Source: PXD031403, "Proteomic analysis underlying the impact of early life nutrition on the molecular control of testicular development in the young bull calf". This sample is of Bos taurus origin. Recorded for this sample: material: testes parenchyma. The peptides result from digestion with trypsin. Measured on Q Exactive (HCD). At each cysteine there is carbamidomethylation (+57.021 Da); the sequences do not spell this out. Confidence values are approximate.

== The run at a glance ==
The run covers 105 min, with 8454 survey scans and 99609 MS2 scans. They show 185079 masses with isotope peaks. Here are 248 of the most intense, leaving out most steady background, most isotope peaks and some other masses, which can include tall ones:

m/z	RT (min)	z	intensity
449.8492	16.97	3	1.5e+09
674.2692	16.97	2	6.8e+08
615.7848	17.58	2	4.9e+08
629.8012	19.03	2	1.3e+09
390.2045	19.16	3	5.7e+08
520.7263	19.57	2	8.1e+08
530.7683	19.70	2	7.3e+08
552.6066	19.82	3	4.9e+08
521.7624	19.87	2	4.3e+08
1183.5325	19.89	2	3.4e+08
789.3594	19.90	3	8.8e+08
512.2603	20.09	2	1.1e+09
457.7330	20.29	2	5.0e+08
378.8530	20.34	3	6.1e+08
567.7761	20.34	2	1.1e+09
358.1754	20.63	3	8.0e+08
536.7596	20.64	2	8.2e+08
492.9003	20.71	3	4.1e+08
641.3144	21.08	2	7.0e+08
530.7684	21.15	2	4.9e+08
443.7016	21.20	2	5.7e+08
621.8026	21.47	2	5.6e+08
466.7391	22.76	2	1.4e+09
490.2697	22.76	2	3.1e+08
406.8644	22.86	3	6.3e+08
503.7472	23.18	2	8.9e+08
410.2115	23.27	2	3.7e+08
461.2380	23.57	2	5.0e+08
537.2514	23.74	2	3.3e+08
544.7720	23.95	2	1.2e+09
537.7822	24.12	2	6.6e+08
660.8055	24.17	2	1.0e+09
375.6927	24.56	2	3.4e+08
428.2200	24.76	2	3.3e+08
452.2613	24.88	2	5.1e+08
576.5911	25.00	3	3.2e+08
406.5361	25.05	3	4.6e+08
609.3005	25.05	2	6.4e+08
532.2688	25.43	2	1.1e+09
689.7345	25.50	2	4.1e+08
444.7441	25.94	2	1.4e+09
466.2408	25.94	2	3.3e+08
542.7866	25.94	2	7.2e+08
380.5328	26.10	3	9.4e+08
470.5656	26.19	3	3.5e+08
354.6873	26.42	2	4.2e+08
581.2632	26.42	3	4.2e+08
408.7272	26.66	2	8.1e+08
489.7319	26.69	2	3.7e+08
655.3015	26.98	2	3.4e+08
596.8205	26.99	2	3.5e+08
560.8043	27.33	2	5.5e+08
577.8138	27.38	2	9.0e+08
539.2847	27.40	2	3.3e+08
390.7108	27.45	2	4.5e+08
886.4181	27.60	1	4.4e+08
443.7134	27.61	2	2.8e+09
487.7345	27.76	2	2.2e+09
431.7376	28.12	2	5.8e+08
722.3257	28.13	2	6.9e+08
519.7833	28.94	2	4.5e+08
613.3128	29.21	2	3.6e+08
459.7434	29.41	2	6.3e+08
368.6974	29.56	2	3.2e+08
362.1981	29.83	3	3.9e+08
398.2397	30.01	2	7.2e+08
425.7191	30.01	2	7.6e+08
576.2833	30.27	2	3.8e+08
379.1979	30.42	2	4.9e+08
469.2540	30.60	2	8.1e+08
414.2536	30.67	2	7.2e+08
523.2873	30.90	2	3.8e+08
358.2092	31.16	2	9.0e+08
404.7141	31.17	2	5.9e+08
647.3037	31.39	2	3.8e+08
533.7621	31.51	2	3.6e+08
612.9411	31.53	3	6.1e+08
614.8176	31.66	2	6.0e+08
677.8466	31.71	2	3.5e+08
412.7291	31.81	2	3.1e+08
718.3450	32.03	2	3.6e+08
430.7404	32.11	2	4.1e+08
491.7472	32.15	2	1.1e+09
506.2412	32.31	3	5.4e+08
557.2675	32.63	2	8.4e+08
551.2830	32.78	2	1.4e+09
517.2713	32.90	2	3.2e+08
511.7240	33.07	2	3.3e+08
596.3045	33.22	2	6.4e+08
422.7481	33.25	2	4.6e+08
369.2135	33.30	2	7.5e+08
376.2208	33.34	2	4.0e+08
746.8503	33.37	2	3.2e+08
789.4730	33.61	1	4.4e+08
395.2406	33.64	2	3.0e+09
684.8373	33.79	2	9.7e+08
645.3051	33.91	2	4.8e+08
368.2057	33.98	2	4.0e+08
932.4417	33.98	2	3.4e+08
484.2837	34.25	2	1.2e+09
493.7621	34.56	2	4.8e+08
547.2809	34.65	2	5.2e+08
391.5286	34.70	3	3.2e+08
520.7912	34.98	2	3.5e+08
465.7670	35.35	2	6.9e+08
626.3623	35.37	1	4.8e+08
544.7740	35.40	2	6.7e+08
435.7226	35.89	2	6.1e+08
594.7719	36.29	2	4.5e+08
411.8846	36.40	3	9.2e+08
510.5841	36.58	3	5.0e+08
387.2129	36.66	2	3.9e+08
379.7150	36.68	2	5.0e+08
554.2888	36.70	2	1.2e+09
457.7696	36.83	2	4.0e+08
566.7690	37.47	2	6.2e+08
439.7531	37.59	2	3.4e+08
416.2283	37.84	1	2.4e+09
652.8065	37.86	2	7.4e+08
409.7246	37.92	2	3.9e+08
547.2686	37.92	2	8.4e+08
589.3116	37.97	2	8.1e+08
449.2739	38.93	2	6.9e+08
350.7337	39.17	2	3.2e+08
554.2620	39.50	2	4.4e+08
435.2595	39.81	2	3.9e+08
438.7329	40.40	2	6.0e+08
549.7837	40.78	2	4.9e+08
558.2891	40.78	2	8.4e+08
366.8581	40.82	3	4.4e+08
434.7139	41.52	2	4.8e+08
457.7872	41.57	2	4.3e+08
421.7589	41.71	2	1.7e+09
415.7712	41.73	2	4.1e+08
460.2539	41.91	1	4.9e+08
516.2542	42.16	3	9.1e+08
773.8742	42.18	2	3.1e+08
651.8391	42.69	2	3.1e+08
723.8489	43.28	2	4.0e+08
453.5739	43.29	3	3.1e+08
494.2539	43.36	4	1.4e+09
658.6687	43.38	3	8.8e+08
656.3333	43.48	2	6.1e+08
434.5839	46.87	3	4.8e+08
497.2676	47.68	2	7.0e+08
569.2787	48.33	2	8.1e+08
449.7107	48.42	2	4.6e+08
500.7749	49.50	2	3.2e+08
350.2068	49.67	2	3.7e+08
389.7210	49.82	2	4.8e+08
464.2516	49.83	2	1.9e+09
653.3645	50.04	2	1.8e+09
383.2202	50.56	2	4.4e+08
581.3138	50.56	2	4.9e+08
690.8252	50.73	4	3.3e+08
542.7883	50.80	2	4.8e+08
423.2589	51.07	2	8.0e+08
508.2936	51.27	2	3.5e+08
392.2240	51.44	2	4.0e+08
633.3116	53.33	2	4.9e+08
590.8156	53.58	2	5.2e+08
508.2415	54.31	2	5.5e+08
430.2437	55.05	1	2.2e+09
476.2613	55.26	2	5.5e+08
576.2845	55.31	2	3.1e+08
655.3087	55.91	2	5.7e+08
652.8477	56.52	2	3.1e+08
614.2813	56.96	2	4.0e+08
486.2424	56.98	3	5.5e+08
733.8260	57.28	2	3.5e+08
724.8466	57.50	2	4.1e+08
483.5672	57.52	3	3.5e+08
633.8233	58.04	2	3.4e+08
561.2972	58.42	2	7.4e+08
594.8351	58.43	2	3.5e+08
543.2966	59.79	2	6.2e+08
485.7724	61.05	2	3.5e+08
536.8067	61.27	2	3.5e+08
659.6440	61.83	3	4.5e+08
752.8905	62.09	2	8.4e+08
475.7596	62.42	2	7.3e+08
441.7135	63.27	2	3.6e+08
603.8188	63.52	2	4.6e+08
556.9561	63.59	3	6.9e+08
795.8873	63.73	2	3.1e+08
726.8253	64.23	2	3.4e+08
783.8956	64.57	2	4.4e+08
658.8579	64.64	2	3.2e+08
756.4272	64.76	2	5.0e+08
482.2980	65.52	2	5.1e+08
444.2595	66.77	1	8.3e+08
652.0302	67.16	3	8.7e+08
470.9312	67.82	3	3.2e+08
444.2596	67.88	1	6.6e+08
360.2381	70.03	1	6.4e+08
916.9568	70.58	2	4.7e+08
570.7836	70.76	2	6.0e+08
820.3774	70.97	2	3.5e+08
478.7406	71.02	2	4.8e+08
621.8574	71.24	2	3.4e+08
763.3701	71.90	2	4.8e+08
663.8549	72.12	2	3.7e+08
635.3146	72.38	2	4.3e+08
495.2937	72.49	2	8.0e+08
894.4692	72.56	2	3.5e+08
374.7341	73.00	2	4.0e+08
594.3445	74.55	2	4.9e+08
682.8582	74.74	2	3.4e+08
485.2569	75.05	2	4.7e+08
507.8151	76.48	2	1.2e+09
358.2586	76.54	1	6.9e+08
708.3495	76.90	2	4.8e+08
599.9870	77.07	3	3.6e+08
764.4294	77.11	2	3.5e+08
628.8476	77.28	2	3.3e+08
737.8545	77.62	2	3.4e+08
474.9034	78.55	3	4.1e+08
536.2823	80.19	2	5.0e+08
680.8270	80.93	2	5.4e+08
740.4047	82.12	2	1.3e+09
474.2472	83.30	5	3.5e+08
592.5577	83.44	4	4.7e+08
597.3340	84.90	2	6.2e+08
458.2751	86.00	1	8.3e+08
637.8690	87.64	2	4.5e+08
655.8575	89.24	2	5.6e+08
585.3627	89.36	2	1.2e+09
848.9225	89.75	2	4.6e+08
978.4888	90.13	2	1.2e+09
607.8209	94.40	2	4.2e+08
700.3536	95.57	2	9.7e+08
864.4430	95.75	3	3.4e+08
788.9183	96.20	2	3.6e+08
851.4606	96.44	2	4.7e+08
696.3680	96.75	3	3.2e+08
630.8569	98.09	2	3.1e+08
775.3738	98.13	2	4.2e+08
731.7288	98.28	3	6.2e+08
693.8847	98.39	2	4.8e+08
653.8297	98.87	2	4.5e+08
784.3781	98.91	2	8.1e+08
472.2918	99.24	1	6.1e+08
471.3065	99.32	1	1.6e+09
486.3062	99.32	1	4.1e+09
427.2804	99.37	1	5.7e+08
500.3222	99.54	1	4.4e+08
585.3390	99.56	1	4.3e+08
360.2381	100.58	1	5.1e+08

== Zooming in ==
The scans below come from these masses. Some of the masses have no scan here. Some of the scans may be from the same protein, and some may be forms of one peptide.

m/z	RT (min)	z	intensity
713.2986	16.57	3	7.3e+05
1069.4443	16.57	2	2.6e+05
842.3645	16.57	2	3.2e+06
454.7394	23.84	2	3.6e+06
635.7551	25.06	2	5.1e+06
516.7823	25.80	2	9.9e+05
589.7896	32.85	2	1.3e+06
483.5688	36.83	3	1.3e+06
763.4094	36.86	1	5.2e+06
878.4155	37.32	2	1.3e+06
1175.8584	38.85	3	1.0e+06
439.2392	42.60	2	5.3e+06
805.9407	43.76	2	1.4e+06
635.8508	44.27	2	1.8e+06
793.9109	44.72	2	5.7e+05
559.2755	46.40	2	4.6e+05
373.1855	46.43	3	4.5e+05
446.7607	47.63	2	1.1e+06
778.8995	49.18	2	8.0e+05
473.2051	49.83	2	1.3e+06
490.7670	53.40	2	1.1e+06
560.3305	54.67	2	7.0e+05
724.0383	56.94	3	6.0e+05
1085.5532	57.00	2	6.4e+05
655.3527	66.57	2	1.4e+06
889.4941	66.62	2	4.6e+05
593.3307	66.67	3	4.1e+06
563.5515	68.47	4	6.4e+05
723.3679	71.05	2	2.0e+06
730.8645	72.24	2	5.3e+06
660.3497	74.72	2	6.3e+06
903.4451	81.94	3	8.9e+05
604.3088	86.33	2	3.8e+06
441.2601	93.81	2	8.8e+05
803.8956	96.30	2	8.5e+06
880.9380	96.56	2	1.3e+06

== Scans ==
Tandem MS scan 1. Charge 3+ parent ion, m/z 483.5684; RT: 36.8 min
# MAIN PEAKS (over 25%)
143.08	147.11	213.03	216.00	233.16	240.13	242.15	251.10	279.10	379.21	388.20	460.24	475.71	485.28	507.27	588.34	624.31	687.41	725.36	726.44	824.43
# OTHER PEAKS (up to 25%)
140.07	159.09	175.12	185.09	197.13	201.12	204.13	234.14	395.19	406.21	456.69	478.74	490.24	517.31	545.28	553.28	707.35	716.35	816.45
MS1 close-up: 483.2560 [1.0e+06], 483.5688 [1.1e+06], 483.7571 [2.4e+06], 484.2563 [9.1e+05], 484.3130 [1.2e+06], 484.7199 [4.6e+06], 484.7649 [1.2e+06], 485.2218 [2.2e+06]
Candidate sequences:
#1 ETESWDIKPESK | 0.99
Protein: Aspartyl aminopeptidase (DNPEP, Q2HJH1)
Labelled peaks: 147.11: y1; 234.14: y2; 460.24: y4; 816.45: y7; 545.28: y9^2+; 159.09: immonium W

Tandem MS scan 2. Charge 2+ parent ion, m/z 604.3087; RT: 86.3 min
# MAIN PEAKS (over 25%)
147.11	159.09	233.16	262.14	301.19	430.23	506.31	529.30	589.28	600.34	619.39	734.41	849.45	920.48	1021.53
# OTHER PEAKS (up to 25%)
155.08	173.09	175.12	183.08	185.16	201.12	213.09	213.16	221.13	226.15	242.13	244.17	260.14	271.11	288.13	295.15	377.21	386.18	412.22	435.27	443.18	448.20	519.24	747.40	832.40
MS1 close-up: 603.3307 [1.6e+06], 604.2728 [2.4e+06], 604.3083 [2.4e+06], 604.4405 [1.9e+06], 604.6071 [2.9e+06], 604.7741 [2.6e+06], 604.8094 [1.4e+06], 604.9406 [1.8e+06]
Candidate sequences:
#1 WTADDLAFIR | 0.99
Protein: L antigen family member 3 (A0AAA9TRN2)
Labelled peaks: 175.12: y1; 435.27: y3; 506.31: y4; 619.39: y5; 734.41: y6; 849.45: y7; 920.48: y8; 1021.53: y9; 288.13: b2; 260.14: a2; 159.09: immonium W

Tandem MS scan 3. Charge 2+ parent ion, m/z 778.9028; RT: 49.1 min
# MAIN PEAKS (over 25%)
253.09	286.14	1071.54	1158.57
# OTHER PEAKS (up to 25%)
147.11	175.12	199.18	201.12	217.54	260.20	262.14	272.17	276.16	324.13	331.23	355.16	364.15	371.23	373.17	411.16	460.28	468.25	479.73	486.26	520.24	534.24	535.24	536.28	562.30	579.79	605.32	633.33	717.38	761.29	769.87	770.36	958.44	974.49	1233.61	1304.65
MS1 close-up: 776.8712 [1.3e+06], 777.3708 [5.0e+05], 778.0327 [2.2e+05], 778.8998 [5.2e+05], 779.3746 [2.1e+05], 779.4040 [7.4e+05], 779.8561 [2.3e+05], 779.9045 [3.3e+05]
Candidate sequences:
#1 IGDLSPEQQEALTR | 0.99
Protein: SEC14-like 4 (S. cerevisiae) (SEC14L4, Q0P5D4)
Labelled peaks: 175.12: y1; 276.16: y2; 460.28: y4; 717.38: y6; 974.49: y8; 1071.54: y9; 536.28: y9^2+; 1158.57: y10; 579.79: y10^2+; 286.14: b3; 486.26: b5; 468.25: b5-H2O; 201.12: LS internal; 355.16: PEQ internal; 373.17: GDLS internal

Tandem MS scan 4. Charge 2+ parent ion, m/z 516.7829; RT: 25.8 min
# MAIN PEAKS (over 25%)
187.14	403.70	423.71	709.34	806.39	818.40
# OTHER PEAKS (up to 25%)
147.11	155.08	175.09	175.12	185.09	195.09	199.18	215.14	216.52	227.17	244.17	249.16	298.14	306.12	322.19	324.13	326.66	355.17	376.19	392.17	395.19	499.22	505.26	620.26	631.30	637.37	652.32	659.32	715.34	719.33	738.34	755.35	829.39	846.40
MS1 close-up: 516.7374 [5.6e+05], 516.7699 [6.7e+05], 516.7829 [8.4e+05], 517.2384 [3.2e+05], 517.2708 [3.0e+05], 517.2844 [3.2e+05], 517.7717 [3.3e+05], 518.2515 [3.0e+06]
Candidate sequences:
#1 LLPGPENHR | 0.99
Protein: Proline, glutamate and leucine rich protein 1 (PELP1, E1BDV5)
Labelled peaks: 175.12: y1; 652.32: y5; 326.66: y5^2+; 709.34: y6; 355.17: y6^2+; 806.39: y7; 403.70: y7^2+; 227.17: b2; 395.19: y7-NH3^2+; 199.18: a2; 155.08: PG internal
Probably co-isolated: GEHGFIGCR [z=2] - 324.13: b3; 392.17: y3; 505.26: y4; 846.40: y7

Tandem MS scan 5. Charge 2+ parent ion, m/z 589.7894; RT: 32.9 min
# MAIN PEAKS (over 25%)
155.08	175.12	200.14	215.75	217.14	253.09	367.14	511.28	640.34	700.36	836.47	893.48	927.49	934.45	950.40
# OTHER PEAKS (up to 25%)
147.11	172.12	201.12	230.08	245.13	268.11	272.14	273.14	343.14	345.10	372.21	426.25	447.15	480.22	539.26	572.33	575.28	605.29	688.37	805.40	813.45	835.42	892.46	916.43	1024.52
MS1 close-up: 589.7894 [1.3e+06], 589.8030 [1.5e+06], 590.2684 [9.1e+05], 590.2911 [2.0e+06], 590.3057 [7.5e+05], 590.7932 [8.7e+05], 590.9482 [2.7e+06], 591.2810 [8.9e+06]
Candidate sequences:
#1 MIESITDNQK | 0.90
Protein: Ubiquitin carboxyl-terminal hydrolase 16 (USP16, Q08DA3)
Labelled peaks: 147.11: y1; 605.29: y5; 805.40: y7; 934.45: y8; 245.13: b2; 700.36: y6-H2O; 916.43: y8-H2O; 217.14: a2

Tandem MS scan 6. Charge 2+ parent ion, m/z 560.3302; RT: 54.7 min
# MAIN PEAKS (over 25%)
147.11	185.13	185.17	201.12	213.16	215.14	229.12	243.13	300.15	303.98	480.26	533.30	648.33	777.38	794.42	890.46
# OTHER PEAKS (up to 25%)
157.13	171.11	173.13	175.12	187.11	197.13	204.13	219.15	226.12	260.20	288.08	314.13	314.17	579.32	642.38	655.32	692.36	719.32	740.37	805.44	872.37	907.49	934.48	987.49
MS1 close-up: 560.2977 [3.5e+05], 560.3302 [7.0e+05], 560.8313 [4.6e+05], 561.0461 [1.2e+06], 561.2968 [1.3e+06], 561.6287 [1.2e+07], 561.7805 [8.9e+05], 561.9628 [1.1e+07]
Candidate sequences:
#1 IVINTVPQVH | 0.80
Protein: Semaphorin-4D (SEMA4D, A0A3Q1LQU8), if the peptide is right
Labelled peaks: 480.26: y4; 579.32: y5; 794.42: y7; 213.16: b2; 185.17: a2

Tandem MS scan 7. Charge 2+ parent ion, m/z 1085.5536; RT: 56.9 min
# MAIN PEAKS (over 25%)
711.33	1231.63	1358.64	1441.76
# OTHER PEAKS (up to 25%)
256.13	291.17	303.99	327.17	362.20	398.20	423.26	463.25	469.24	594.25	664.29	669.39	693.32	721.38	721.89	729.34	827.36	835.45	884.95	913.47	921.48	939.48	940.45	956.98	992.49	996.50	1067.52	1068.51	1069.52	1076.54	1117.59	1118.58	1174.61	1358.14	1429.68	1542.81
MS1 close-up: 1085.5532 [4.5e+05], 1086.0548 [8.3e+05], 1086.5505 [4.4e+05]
Candidate sequences:
#1 VSASGPETPLGGPGGASATLTAGSK | 0.99
Protein: Inner nuclear membrane protein Man1 (LEMD3, A0AAA9TCE5)
Labelled peaks: 291.17: y3; 362.20: y4; 463.25: y5; 835.45: y9; 1117.59: y13; 1174.61: y14; 1231.63: y15; 1441.76: y17; 721.38: y17^2+; 1542.81: y18; 884.95: y20^2+; 913.47: y21^2+; 956.98: y22^2+; 992.49: y23^2+; 729.34: b8; 939.48: b10; 996.50: b11; 327.17: b4-H2O; 711.33: b8-H2O; 921.48: b10-H2O; 1076.54: prec-H2O^2+; 721.89: y17^2+ iso1

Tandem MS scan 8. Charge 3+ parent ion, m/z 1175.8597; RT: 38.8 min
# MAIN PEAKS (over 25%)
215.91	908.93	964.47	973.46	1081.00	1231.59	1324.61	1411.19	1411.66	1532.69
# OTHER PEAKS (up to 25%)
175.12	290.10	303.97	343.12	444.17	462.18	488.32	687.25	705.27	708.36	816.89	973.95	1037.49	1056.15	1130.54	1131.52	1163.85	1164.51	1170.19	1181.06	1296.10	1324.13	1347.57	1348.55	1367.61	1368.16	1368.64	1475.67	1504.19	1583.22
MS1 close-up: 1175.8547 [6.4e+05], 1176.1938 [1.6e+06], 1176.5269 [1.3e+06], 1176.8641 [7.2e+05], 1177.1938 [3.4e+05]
Candidate sequences:
#1 SDSATGGESSGQTTVSQEPSGCSNQRPTEDLTVR | 0.99
Protein: UBX domain-containing protein 4 (UBXN4, Q3ZBU9)
Labelled peaks: 175.12: y1; 488.32: y4; 708.36: y12^2+; 816.89: y14^2+; 908.93: y16^2+; 973.46: y17^2+; 1037.49: y18^2+; 1081.00: y19^2+; 1130.54: y20^2+; 1181.06: y21^2+; 1231.59: y22^2+; 1324.13: y24^2+; 1475.67: y27^2+; 1504.19: y28^2+; 1532.69: y29^2+; 1583.22: y30^2+; 290.10: b3; 462.18: b5; 705.27: b8; 343.12: b4-H2O; 444.17: b5-H2O; 687.25: b8-H2O; 1347.57: b15-H2O; 1348.55: b15-NH3; 1170.19: prec-NH3^3+

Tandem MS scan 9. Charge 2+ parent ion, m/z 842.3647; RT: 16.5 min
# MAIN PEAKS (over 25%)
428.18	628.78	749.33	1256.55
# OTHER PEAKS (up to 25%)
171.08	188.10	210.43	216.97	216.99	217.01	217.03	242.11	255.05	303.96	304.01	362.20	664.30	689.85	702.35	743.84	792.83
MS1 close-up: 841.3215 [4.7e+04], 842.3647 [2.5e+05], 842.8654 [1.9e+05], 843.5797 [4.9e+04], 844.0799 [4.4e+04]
Candidate sequences: not identified

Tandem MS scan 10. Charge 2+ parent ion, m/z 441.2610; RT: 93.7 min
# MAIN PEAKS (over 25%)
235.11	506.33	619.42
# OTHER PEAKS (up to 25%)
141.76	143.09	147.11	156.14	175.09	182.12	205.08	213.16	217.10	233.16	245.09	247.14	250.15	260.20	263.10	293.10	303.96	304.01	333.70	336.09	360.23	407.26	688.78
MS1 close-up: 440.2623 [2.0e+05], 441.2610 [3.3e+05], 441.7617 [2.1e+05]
Candidate sequences:
#1 DFIVFLK | 0.99
Protein: UPF0538 protein C2orf76 homolog (Q32KX9)
Labelled peaks: 147.11: y1; 260.20: y2; 407.26: y3; 506.33: y4; 619.42: y5; 263.10: b2; 245.09: b2-H2O; 235.11: a2; 213.16: IV internal; 247.14: VF internal; 360.23: FIV internal

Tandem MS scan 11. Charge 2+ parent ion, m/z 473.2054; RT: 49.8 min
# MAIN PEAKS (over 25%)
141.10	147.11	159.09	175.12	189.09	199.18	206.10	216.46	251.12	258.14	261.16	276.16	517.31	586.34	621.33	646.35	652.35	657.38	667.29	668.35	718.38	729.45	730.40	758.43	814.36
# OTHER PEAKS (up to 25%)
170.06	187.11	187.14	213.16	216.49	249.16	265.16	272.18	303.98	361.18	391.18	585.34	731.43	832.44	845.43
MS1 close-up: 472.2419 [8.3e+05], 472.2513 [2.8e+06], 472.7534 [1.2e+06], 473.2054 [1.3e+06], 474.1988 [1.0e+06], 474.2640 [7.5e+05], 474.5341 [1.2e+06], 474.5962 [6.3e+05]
Candidate sequences:
#1 MFFEDEK | 0.98
Protein: Cytoskeleton-associated protein 5 (CKAP5, A0AAA9T894)
Labelled peaks: 147.11: y1; 276.16: y2; 391.18: y3; 667.29: y5; 814.36: y6; 258.14: y2-H2O; 251.12: a2

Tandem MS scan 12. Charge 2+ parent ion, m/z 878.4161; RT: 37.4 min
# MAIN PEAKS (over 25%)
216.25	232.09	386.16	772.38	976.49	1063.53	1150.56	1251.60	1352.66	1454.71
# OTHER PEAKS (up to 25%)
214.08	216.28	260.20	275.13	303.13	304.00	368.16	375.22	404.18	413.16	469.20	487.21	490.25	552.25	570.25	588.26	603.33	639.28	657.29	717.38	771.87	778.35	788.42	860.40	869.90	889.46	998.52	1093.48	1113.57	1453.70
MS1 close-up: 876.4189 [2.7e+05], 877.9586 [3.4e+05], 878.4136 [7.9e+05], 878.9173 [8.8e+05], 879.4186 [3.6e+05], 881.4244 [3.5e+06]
Candidate sequences:
#1 SSGATTTSSSTANIDDLK | 0.99
Protein: Cytoskeleton-associated protein 5 (CKAP5, A0AAA9T894)
Labelled peaks: 260.20: y2; 375.22: y3; 490.25: y4; 603.33: y5; 717.38: y6; 788.42: y7; 889.46: y8; 976.49: y9; 1063.53: y10; 1150.56: y11; 1251.60: y12; 1352.66: y13; 1453.70: y14; 232.09: b3; 303.13: b4; 404.18: b5; 214.08: b3-H2O; 386.16: b5-H2O; 487.21: b6-H2O; 588.26: b7-H2O; 275.13: a4; 869.90: prec-NH3^2+; 1454.71: y14 iso1

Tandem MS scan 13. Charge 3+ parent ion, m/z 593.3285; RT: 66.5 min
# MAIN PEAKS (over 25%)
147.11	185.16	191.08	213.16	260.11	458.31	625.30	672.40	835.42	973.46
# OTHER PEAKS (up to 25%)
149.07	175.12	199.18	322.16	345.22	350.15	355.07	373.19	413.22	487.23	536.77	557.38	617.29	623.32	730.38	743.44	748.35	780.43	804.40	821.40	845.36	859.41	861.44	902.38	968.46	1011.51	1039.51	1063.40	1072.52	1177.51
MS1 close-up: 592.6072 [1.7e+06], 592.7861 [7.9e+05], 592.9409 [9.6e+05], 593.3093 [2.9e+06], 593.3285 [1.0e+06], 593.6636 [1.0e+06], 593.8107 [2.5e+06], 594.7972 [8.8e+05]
Candidate sequences:
#1 LLEHTVSPSAADVLVAR | 0.90
Protein: Tether containing UBX domain for GLUT4 (ASPSCR1, A5PK76)
Labelled peaks: 175.12: y1; 345.22: y3; 458.31: y4; 557.38: y5; 672.40: y6; 743.44: y7; 780.43: b7; 199.18: a2

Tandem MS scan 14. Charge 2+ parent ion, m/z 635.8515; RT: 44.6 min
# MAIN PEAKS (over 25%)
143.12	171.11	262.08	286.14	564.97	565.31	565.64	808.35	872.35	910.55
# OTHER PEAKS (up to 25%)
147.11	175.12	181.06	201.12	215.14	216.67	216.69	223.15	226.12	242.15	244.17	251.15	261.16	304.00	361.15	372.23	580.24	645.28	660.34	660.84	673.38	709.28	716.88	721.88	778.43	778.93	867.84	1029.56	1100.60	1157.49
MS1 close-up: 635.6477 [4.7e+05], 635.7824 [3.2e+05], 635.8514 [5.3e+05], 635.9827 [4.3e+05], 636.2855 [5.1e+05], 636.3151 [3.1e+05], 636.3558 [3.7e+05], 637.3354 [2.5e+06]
Candidate sequences:
#1 VAADLQLSTPQK | 0.90
Protein: ZNF644 protein (ZNF644, A3KMW9)
Labelled peaks: 147.11: y1; 372.23: y3; 673.38: y6; 1029.56: y9; 1100.60: y10; 171.11: b2; 242.15: b3; 143.12: a2
Probably co-isolated: LGDLYEEEM[+15.9949]R [z=2] - 175.12: y1; 286.14: b3; 580.24: y4; 872.35: y6; 1157.49: y9

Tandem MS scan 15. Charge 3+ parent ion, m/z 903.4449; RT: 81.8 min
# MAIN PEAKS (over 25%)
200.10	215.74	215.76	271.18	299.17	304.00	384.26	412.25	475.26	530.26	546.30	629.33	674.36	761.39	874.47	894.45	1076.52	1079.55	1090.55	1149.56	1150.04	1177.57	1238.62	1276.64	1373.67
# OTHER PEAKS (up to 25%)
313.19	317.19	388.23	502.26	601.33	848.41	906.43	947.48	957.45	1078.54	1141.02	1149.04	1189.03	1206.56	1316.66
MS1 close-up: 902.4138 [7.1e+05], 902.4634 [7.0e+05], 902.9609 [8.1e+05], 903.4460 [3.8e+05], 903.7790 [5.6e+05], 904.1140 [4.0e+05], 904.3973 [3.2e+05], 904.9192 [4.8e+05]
Candidate sequences:
#1 GAAVLPTVGEGYGYGPESELSQASAAAR | 0.99
Protein: a variant or close relative of RNA-binding protein 4 (RBM4, Q3MHX3)
Labelled peaks: 317.19: y3; 388.23: y4; 475.26: y5; 546.30: y6; 674.36: y7; 761.39: y8; 874.47: y9; 502.26: y10^2+; 1090.55: y11; 1316.66: y13; 1373.67: y14; 1149.04: y23^2+; 200.10: b3; 299.17: b4; 412.25: b5; 271.18: a4; 384.26: a5

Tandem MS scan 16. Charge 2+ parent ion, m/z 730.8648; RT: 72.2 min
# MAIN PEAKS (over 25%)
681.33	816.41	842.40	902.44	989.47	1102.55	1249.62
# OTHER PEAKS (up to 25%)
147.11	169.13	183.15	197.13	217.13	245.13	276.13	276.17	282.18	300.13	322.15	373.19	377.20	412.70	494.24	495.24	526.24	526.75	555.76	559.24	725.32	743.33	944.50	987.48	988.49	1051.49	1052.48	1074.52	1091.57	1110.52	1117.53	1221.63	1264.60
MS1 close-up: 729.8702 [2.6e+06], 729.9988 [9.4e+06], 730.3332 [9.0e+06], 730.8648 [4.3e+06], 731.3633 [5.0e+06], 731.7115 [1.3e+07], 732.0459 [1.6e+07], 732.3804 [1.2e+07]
Candidate sequences:
#1 VPFQSPLEADMAR | 0.99
Protein: L antigen family member 3 (A0AAA9TRN2)
Labelled peaks: 377.20: y3; 902.44: y8; 989.47: y9; 495.24: y9^2+; 1117.53: y10; 1264.60: y11; 681.33: y12^2+; 197.13: b2; 169.13: a2; 373.19: PFQ internal

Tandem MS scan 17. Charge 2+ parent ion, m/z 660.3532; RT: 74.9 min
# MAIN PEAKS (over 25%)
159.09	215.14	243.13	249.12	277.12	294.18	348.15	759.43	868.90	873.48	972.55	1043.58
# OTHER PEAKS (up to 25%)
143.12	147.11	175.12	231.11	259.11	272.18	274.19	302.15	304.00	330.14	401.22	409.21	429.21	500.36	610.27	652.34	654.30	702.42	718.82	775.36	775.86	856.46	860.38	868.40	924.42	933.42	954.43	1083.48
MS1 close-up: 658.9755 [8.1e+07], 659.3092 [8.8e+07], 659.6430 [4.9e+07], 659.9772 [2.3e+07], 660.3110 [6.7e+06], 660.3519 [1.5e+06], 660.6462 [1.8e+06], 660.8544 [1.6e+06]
Candidate sequences:
#1 EFAVNGSDLLVR | 0.99
Protein: L antigen family member 3 (A0AAA9TRN2)
Labelled peaks: 175.12: y1; 274.19: y2; 500.36: y4; 702.42: y6; 759.43: y7; 873.48: y8; 972.55: y9; 1043.58: y10; 277.12: b2; 348.15: b3; 856.46: y8-NH3; 259.11: b2-H2O; 330.14: b3-H2O; 429.21: b4-H2O; 249.12: a2

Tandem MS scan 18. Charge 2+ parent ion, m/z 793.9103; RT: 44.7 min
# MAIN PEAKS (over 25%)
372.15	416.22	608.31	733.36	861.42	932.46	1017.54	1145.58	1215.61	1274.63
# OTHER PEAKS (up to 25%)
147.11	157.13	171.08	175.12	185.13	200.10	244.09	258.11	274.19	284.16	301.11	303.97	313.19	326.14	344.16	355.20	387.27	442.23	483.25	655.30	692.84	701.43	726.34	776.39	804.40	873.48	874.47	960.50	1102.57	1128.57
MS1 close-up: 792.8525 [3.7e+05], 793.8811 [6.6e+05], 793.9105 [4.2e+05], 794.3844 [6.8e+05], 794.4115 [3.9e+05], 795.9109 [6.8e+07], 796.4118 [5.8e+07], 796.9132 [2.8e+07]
Candidate sequences:
#1 LAQEQGSGDNSLLVR | 0.99
Protein: Vacuolar protein sorting-associated protein 51 homolog (VPS51, A6QQ47)
Labelled peaks: 175.12: y1; 274.19: y2; 387.27: y3; 701.43: y6; 873.48: y8; 960.50: y9; 1017.54: y10; 1145.58: y11; 1274.63: y12; 185.13: b2; 313.19: b3; 442.23: b4; 1128.57: y11-NH3; 692.84: y13-H2O^2+; 157.13: a2

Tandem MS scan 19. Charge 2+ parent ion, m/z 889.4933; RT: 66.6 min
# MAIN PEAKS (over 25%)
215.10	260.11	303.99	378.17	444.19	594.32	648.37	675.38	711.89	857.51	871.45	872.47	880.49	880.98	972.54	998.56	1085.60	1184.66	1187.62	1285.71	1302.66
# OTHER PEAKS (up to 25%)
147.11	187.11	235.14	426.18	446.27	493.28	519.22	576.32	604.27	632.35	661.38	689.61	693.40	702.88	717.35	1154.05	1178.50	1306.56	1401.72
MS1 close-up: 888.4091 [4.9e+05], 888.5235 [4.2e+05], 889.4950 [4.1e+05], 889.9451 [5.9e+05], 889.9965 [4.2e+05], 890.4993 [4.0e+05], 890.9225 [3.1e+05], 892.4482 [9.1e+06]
Candidate sequences:
#1 LLEHTVSPSAADVLVAR | 0.90
Protein: Tether containing UBX domain for GLUT4 (ASPSCR1, A5PK76)
Labelled peaks: 998.56: y10; 1085.60: y11; 1184.66: y12; 1285.71: y13; 711.89: y14^2+; 493.28: b4; 594.32: b5; 693.40: b6; 702.88: y14-H2O^2+; 675.38: b6-H2O; 1302.66: b13-H2O; 880.49: prec-H2O^2+; 880.98: prec-NH3^2+; 187.11: VS internal
Probably co-isolated: DVYVDSQDPVSSLQVK [z=2] - 147.11: y1; 215.10: b2; 378.17: b3; 661.38: y6; 857.51: y8; 972.54: y9; 1187.62: y11; 1401.72: y13

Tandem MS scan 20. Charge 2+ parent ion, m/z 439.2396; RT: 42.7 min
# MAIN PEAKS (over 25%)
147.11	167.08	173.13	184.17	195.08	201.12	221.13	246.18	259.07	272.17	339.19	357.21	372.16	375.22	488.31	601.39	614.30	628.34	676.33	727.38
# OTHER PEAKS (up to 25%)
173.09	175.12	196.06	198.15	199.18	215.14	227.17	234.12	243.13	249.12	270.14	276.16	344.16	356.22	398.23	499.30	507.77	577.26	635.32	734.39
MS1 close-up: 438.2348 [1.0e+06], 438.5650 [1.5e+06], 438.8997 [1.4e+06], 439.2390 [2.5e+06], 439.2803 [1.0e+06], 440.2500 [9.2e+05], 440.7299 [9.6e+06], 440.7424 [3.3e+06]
Candidate sequences:
#1 EM[+15.9949]LLEVK | 0.99
Protein: hexokinase (HK1, A0A3Q1M0F0)
Labelled peaks: 147.11: y1; 246.18: y2; 375.22: y3; 488.31: y4; 601.39: y5; 357.21: y3-H2O; 259.07: b2-H2O; 372.16: b3-H2O; 356.22: LLE internal

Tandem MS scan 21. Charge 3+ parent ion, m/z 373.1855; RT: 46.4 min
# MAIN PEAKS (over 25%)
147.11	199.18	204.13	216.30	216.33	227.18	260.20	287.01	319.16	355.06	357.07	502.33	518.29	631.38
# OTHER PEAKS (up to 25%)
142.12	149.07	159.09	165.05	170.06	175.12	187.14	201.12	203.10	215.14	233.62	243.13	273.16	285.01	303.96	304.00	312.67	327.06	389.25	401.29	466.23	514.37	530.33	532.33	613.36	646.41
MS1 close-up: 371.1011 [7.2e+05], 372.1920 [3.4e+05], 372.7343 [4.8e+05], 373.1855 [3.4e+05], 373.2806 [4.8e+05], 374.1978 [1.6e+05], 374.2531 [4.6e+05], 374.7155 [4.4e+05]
Candidate sequences:
#1 ALHGSWFDGK | 0.99
Protein: Inner nuclear membrane protein Man1 (LEMD3, A0AAA9TCE5)
Labelled peaks: 147.11: y1; 204.13: y2; 319.16: y3; 233.62: y4^2+; 159.09: immonium W

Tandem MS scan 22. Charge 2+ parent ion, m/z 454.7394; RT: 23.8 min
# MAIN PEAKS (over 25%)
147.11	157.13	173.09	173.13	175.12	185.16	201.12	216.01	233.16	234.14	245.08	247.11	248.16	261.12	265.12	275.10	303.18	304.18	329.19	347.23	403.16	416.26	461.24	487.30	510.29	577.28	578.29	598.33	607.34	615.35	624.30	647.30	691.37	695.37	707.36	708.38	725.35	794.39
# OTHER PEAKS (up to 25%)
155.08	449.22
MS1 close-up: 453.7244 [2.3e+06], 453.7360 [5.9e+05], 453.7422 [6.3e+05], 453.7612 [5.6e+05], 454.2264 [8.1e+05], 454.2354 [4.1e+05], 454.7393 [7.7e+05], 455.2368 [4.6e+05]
Candidate sequences:
#1 EATPYVTK | 0.99
Protein: Syntrophin beta 1 (SNTB1, F1MDV3)
Labelled peaks: 147.11: y1; 248.16: y2; 347.23: y3; 510.29: y4; 607.34: y5; 304.18: y5^2+; 691.37: y6-NH3; 173.09: a2

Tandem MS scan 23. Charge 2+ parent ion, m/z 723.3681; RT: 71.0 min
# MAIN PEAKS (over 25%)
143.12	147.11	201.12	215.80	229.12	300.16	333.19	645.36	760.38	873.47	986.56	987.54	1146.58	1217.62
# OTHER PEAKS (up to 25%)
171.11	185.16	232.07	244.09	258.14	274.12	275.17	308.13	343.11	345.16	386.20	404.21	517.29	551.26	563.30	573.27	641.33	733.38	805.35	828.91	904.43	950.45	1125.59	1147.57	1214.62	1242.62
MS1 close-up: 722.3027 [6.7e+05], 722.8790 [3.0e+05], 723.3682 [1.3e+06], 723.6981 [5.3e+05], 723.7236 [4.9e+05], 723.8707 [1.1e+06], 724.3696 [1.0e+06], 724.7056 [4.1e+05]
Candidate sequences:
#1 VEACLLDQLEQK | 0.99
Protein: Gamma-interferon-inducible lysosomal thiol reductase (IFI30, A6QPN6)
Labelled peaks: 147.11: y1; 275.17: y2; 404.21: y3; 517.29: y4; 645.36: y5; 760.38: y6; 873.47: y7; 986.56: y8; 1146.58: y9; 1217.62: y10; 229.12: b2; 300.16: b3; 573.27: b5; 258.14: y2-NH3; 386.20: y3-H2O; 201.12: a2; 232.07: AC internal; 244.09: DQ internal; 274.12: CL internal; 345.16: ACL internal

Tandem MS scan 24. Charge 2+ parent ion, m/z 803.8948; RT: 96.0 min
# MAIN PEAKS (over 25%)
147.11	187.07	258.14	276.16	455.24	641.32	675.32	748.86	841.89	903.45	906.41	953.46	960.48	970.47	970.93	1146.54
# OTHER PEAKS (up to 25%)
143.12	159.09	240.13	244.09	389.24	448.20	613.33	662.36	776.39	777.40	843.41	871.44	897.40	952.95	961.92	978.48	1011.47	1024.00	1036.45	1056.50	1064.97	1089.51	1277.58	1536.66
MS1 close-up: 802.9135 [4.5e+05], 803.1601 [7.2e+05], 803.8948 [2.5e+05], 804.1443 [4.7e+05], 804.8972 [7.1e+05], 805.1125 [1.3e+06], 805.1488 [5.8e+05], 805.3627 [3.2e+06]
Candidate sequences: no peptide assigned

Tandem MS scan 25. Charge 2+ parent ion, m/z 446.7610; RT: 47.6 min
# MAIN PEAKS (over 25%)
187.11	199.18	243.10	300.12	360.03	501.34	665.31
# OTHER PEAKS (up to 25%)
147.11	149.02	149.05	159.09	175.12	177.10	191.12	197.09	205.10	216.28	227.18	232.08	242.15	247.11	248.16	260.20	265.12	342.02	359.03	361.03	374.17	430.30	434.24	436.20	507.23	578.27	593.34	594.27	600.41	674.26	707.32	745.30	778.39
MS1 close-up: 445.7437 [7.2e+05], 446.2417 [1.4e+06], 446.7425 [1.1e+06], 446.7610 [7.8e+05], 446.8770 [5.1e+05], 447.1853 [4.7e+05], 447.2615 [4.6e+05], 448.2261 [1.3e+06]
Candidate sequences:
#1 EYVAAVLK | 0.99
Protein: Vacuolar protein sorting-associated protein 11 homolog (VPS11, Q24K07)
Labelled peaks: 147.11: y1; 260.20: y2; 430.30: y4; 501.34: y5; 600.41: y6; 374.17: b3-H2O; 265.12: a2

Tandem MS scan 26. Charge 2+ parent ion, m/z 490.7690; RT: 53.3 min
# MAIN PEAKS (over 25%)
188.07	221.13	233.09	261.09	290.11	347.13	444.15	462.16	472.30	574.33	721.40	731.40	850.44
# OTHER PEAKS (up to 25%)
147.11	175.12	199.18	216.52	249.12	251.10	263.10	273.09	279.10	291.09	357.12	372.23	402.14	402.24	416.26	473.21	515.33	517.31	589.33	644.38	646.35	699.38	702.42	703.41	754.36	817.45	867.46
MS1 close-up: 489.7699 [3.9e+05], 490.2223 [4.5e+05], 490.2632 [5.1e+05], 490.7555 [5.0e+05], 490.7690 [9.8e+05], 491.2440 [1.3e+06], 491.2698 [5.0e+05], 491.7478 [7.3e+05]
Candidate sequences:
#1 LLSDYIEK | 0.80
#2 TFSEILNR isolated at M+1 | 0.15
Protein: CCM2 scaffold protein (CCM2, A0AAA9S3N3), if the peptide is right
Labelled peaks under the best match: 147.11: y1; 754.36: y6; 867.46: y7; 199.18: a2
Probably co-isolated: MEFGTAGLR [z=2] - 175.12: y1; 261.09: b2; 416.26: y4; 517.31: y5; 574.33: y6; 721.40: y7; 850.44: y8

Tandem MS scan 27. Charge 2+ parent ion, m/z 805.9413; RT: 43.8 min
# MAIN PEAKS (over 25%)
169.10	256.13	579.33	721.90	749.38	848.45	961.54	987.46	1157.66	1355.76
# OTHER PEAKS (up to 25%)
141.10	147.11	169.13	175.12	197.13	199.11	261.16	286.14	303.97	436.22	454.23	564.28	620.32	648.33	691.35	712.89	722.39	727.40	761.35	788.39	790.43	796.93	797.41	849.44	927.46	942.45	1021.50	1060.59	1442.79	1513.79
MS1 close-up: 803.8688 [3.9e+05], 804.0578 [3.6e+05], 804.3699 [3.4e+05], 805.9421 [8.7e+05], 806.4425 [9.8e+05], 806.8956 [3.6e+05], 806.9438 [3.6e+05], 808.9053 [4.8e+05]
Candidate sequences:
#1 PASPTPVIVTSQTANK | 0.99
Protein: Coatomer subunit beta' (COPB2, P35605)
Labelled peaks: 147.11: y1; 261.16: y2; 648.33: y6; 749.38: y7; 848.45: y8; 961.54: y9; 1060.59: y10; 1157.66: y11; 579.33: y11^2+; 1355.76: y13; 1442.79: y14; 721.90: y14^2+; 169.10: b2; 256.13: b3; 454.23: b5; 712.89: y14-H2O^2+; 436.22: b5-H2O; 141.10: a2; 796.93: prec-H2O^2+; 169.13: PV-CO internal; 197.13: PV internal; 199.11: PT internal; 286.14: SPT internal

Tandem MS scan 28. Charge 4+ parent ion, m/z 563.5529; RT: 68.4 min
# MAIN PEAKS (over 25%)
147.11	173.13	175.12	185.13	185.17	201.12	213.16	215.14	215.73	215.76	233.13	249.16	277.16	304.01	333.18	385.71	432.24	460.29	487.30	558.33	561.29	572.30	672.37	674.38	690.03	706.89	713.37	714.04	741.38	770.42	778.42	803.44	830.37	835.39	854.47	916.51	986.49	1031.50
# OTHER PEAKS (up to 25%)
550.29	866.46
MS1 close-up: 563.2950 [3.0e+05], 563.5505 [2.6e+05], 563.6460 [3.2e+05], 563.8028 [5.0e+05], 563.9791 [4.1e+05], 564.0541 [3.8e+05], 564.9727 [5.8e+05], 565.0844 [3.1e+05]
Candidate sequences:
#1 LAEQHRQIEETLAHFSLTK | 0.90
Protein: hexokinase (HK1, A0A3Q1M0F0)
Labelled peaks: 147.11: y1; 803.44: y7; 916.51: y8; 713.37: y18^3+; 185.13: b2; 561.29: b5-H2O

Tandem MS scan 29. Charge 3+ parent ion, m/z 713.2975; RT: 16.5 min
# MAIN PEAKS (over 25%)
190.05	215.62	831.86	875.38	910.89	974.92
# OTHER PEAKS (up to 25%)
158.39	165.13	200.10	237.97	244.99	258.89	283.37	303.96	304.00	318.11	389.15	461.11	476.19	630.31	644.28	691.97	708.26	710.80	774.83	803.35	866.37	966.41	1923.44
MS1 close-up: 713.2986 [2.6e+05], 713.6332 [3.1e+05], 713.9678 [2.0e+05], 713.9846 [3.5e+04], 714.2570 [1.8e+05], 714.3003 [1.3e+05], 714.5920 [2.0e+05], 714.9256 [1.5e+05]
Candidate sequences:
#1 [+42.0106]-M[+15.9949]QASGGGAGGAEDRDDQQSSR | 0.90
Protein: L antigen family member 3 (A0AAA9TRN2)
Labelled peaks: 710.80: y13^2+; 774.83: y15^2+; 803.35: y16^2+; 831.86: y17^2+; 875.38: y18^2+; 910.89: y19^2+; 974.92: y20^2+; 190.05: b1; 318.11: b2; 389.15: b3; 476.19: b4; 866.37: y18-H2O^2+; 966.41: y20-NH3^2+; 691.97: prec-CH4SO^3+; 200.10: QA internal

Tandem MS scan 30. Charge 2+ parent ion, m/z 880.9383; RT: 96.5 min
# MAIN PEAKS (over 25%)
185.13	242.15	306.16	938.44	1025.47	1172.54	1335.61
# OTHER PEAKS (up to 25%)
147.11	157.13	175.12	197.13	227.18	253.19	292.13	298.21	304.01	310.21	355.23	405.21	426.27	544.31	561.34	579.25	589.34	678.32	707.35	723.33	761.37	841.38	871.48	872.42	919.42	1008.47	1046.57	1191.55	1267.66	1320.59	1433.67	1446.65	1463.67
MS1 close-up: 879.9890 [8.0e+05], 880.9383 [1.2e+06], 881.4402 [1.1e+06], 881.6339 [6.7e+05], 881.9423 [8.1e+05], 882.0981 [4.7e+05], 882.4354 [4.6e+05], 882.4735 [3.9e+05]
Candidate sequences:
#1 ALIQYFSPYVSADMR | 0.99
Protein: COP9 signalosome complex subunit 1 (GPS1, A0AAA9S1F3)
Labelled peaks: 175.12: y1; 306.16: y2; 579.25: y5; 678.32: y6; 841.38: y7; 938.44: y8; 1025.47: y9; 1172.54: y10; 1335.61: y11; 1463.67: y12; 185.13: b2; 298.21: b3; 426.27: b4; 589.34: b5; 1446.65: y12-NH3; 723.33: y12-H2O^2+; 157.13: a2; 561.34: a5; 872.42: prec-NH3^2+; 227.18: LI internal; 242.15: IQ internal; 292.13: QY internal; 355.23: LIQ internal; 405.21: IQY internal

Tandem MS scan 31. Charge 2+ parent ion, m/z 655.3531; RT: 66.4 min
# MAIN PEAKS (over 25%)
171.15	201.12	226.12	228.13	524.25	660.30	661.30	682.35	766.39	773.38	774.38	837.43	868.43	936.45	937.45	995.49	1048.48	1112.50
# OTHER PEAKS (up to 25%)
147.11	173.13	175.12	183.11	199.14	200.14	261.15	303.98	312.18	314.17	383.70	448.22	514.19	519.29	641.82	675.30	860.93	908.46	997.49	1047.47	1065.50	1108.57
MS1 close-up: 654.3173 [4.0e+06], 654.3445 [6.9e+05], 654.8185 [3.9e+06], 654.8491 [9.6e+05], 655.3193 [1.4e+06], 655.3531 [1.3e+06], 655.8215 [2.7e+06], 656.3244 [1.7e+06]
Candidate sequences: none found
Part of the spectrum fits: VVDEWYSLSGR [z=2] - 175.12: y1; 199.14: b2; 314.17: b3; 519.29: y5; 682.35: y6; 868.43: y7; 1112.50: y9

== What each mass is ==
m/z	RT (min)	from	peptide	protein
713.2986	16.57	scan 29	[+42.0106]-M[+15.9949]QASGGGAGGAEDRDDQQSSR	L antigen family member 3 (A0AAA9TRN2)
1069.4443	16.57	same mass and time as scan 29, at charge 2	[+42.0106]-M[+15.9949]QASGGGAGGAEDRDDQQSSR	L antigen family member 3 (A0AAA9TRN2)
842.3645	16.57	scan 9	not assigned	-
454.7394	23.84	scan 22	EATPYVTK	SNTB1
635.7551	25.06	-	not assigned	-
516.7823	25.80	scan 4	LLPGPENHR	PELP1
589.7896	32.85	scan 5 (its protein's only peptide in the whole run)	MIESITDNQK	USP16 (rests on one peptide)
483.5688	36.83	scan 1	ETESWDIKPESK	DNPEP
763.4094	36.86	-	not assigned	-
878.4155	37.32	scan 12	SSGATTTSSSTANIDDLK	CKAP5
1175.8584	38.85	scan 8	SDSATGGESSGQTTVSQEPSGCSNQRPTEDLTVR	UBXN4
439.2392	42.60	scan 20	EM[+15.9949]LLEVK	HK1
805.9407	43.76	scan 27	PASPTPVIVTSQTANK	COPB2
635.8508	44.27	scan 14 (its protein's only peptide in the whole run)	VAADLQLSTPQK	ZNF644 (rests on one peptide)
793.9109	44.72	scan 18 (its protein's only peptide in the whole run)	LAQEQGSGDNSLLVR	VPS51 (rests on one peptide)
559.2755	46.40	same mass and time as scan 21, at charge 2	ALHGSWFDGK	LEMD3
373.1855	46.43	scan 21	ALHGSWFDGK	LEMD3
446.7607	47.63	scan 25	EYVAAVLK	VPS11
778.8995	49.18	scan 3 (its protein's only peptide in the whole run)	IGDLSPEQQEALTR	SEC14L4 (rests on one peptide)
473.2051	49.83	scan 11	MFFEDEK	CKAP5
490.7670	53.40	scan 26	LLSDYIEK (uncertain)	CCM2, if the peptide is right
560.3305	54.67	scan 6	IVINTVPQVH (uncertain)	SEMA4D, if the peptide is right
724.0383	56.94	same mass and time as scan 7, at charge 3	VSASGPETPLGGPGGASATLTAGSK	LEMD3
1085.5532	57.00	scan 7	VSASGPETPLGGPGGASATLTAGSK	LEMD3
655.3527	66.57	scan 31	not assigned	-
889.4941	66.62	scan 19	LLEHTVSPSAADVLVAR	ASPSCR1
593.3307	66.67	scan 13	LLEHTVSPSAADVLVAR	ASPSCR1
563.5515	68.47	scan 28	LAEQHRQIEETLAHFSLTK	HK1
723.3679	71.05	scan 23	VEACLLDQLEQK	IFI30
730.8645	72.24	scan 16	VPFQSPLEADMAR	L antigen family member 3 (A0AAA9TRN2)
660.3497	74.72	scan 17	EFAVNGSDLLVR	L antigen family member 3 (A0AAA9TRN2)
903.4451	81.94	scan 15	GAAVLPTVGEGYGYGPESELSQASAAAR	a variant or close relative of RBM4
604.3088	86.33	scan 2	WTADDLAFIR	L antigen family member 3 (A0AAA9TRN2)
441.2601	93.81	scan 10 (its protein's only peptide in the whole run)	DFIVFLK	UPF0538 protein C2orf76 homolog (Q32KX9) (rests on one peptide)
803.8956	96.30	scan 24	not assigned	-
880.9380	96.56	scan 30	ALIQYFSPYVSADMR	GPS1

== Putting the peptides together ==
- Scans 2, 16, 17 and 29: 4 peptides of L antigen family member 3 (A0AAA9TRN2). These scans cover residues 1-21, 91-103 and 120-141 of its 170 residues.
- Scans 7 and 21: 2 peptides of Inner nuclear membrane protein Man1 (LEMD3, A0AAA9TCE5). These scans cover residues 109-133 and 852-861 of its 913 residues.
- Scans 11 and 12: 2 peptides of Cytoskeleton-associated protein 5 (CKAP5, A0AAA9T894). These scans cover residues 792-798 and 2003-2020 of its 2031 residues.
- Scans 20 and 28: 2 peptides of hexokinase (HK1, A0A3Q1M0F0). These scans cover residues 541-566 of its 995 residues.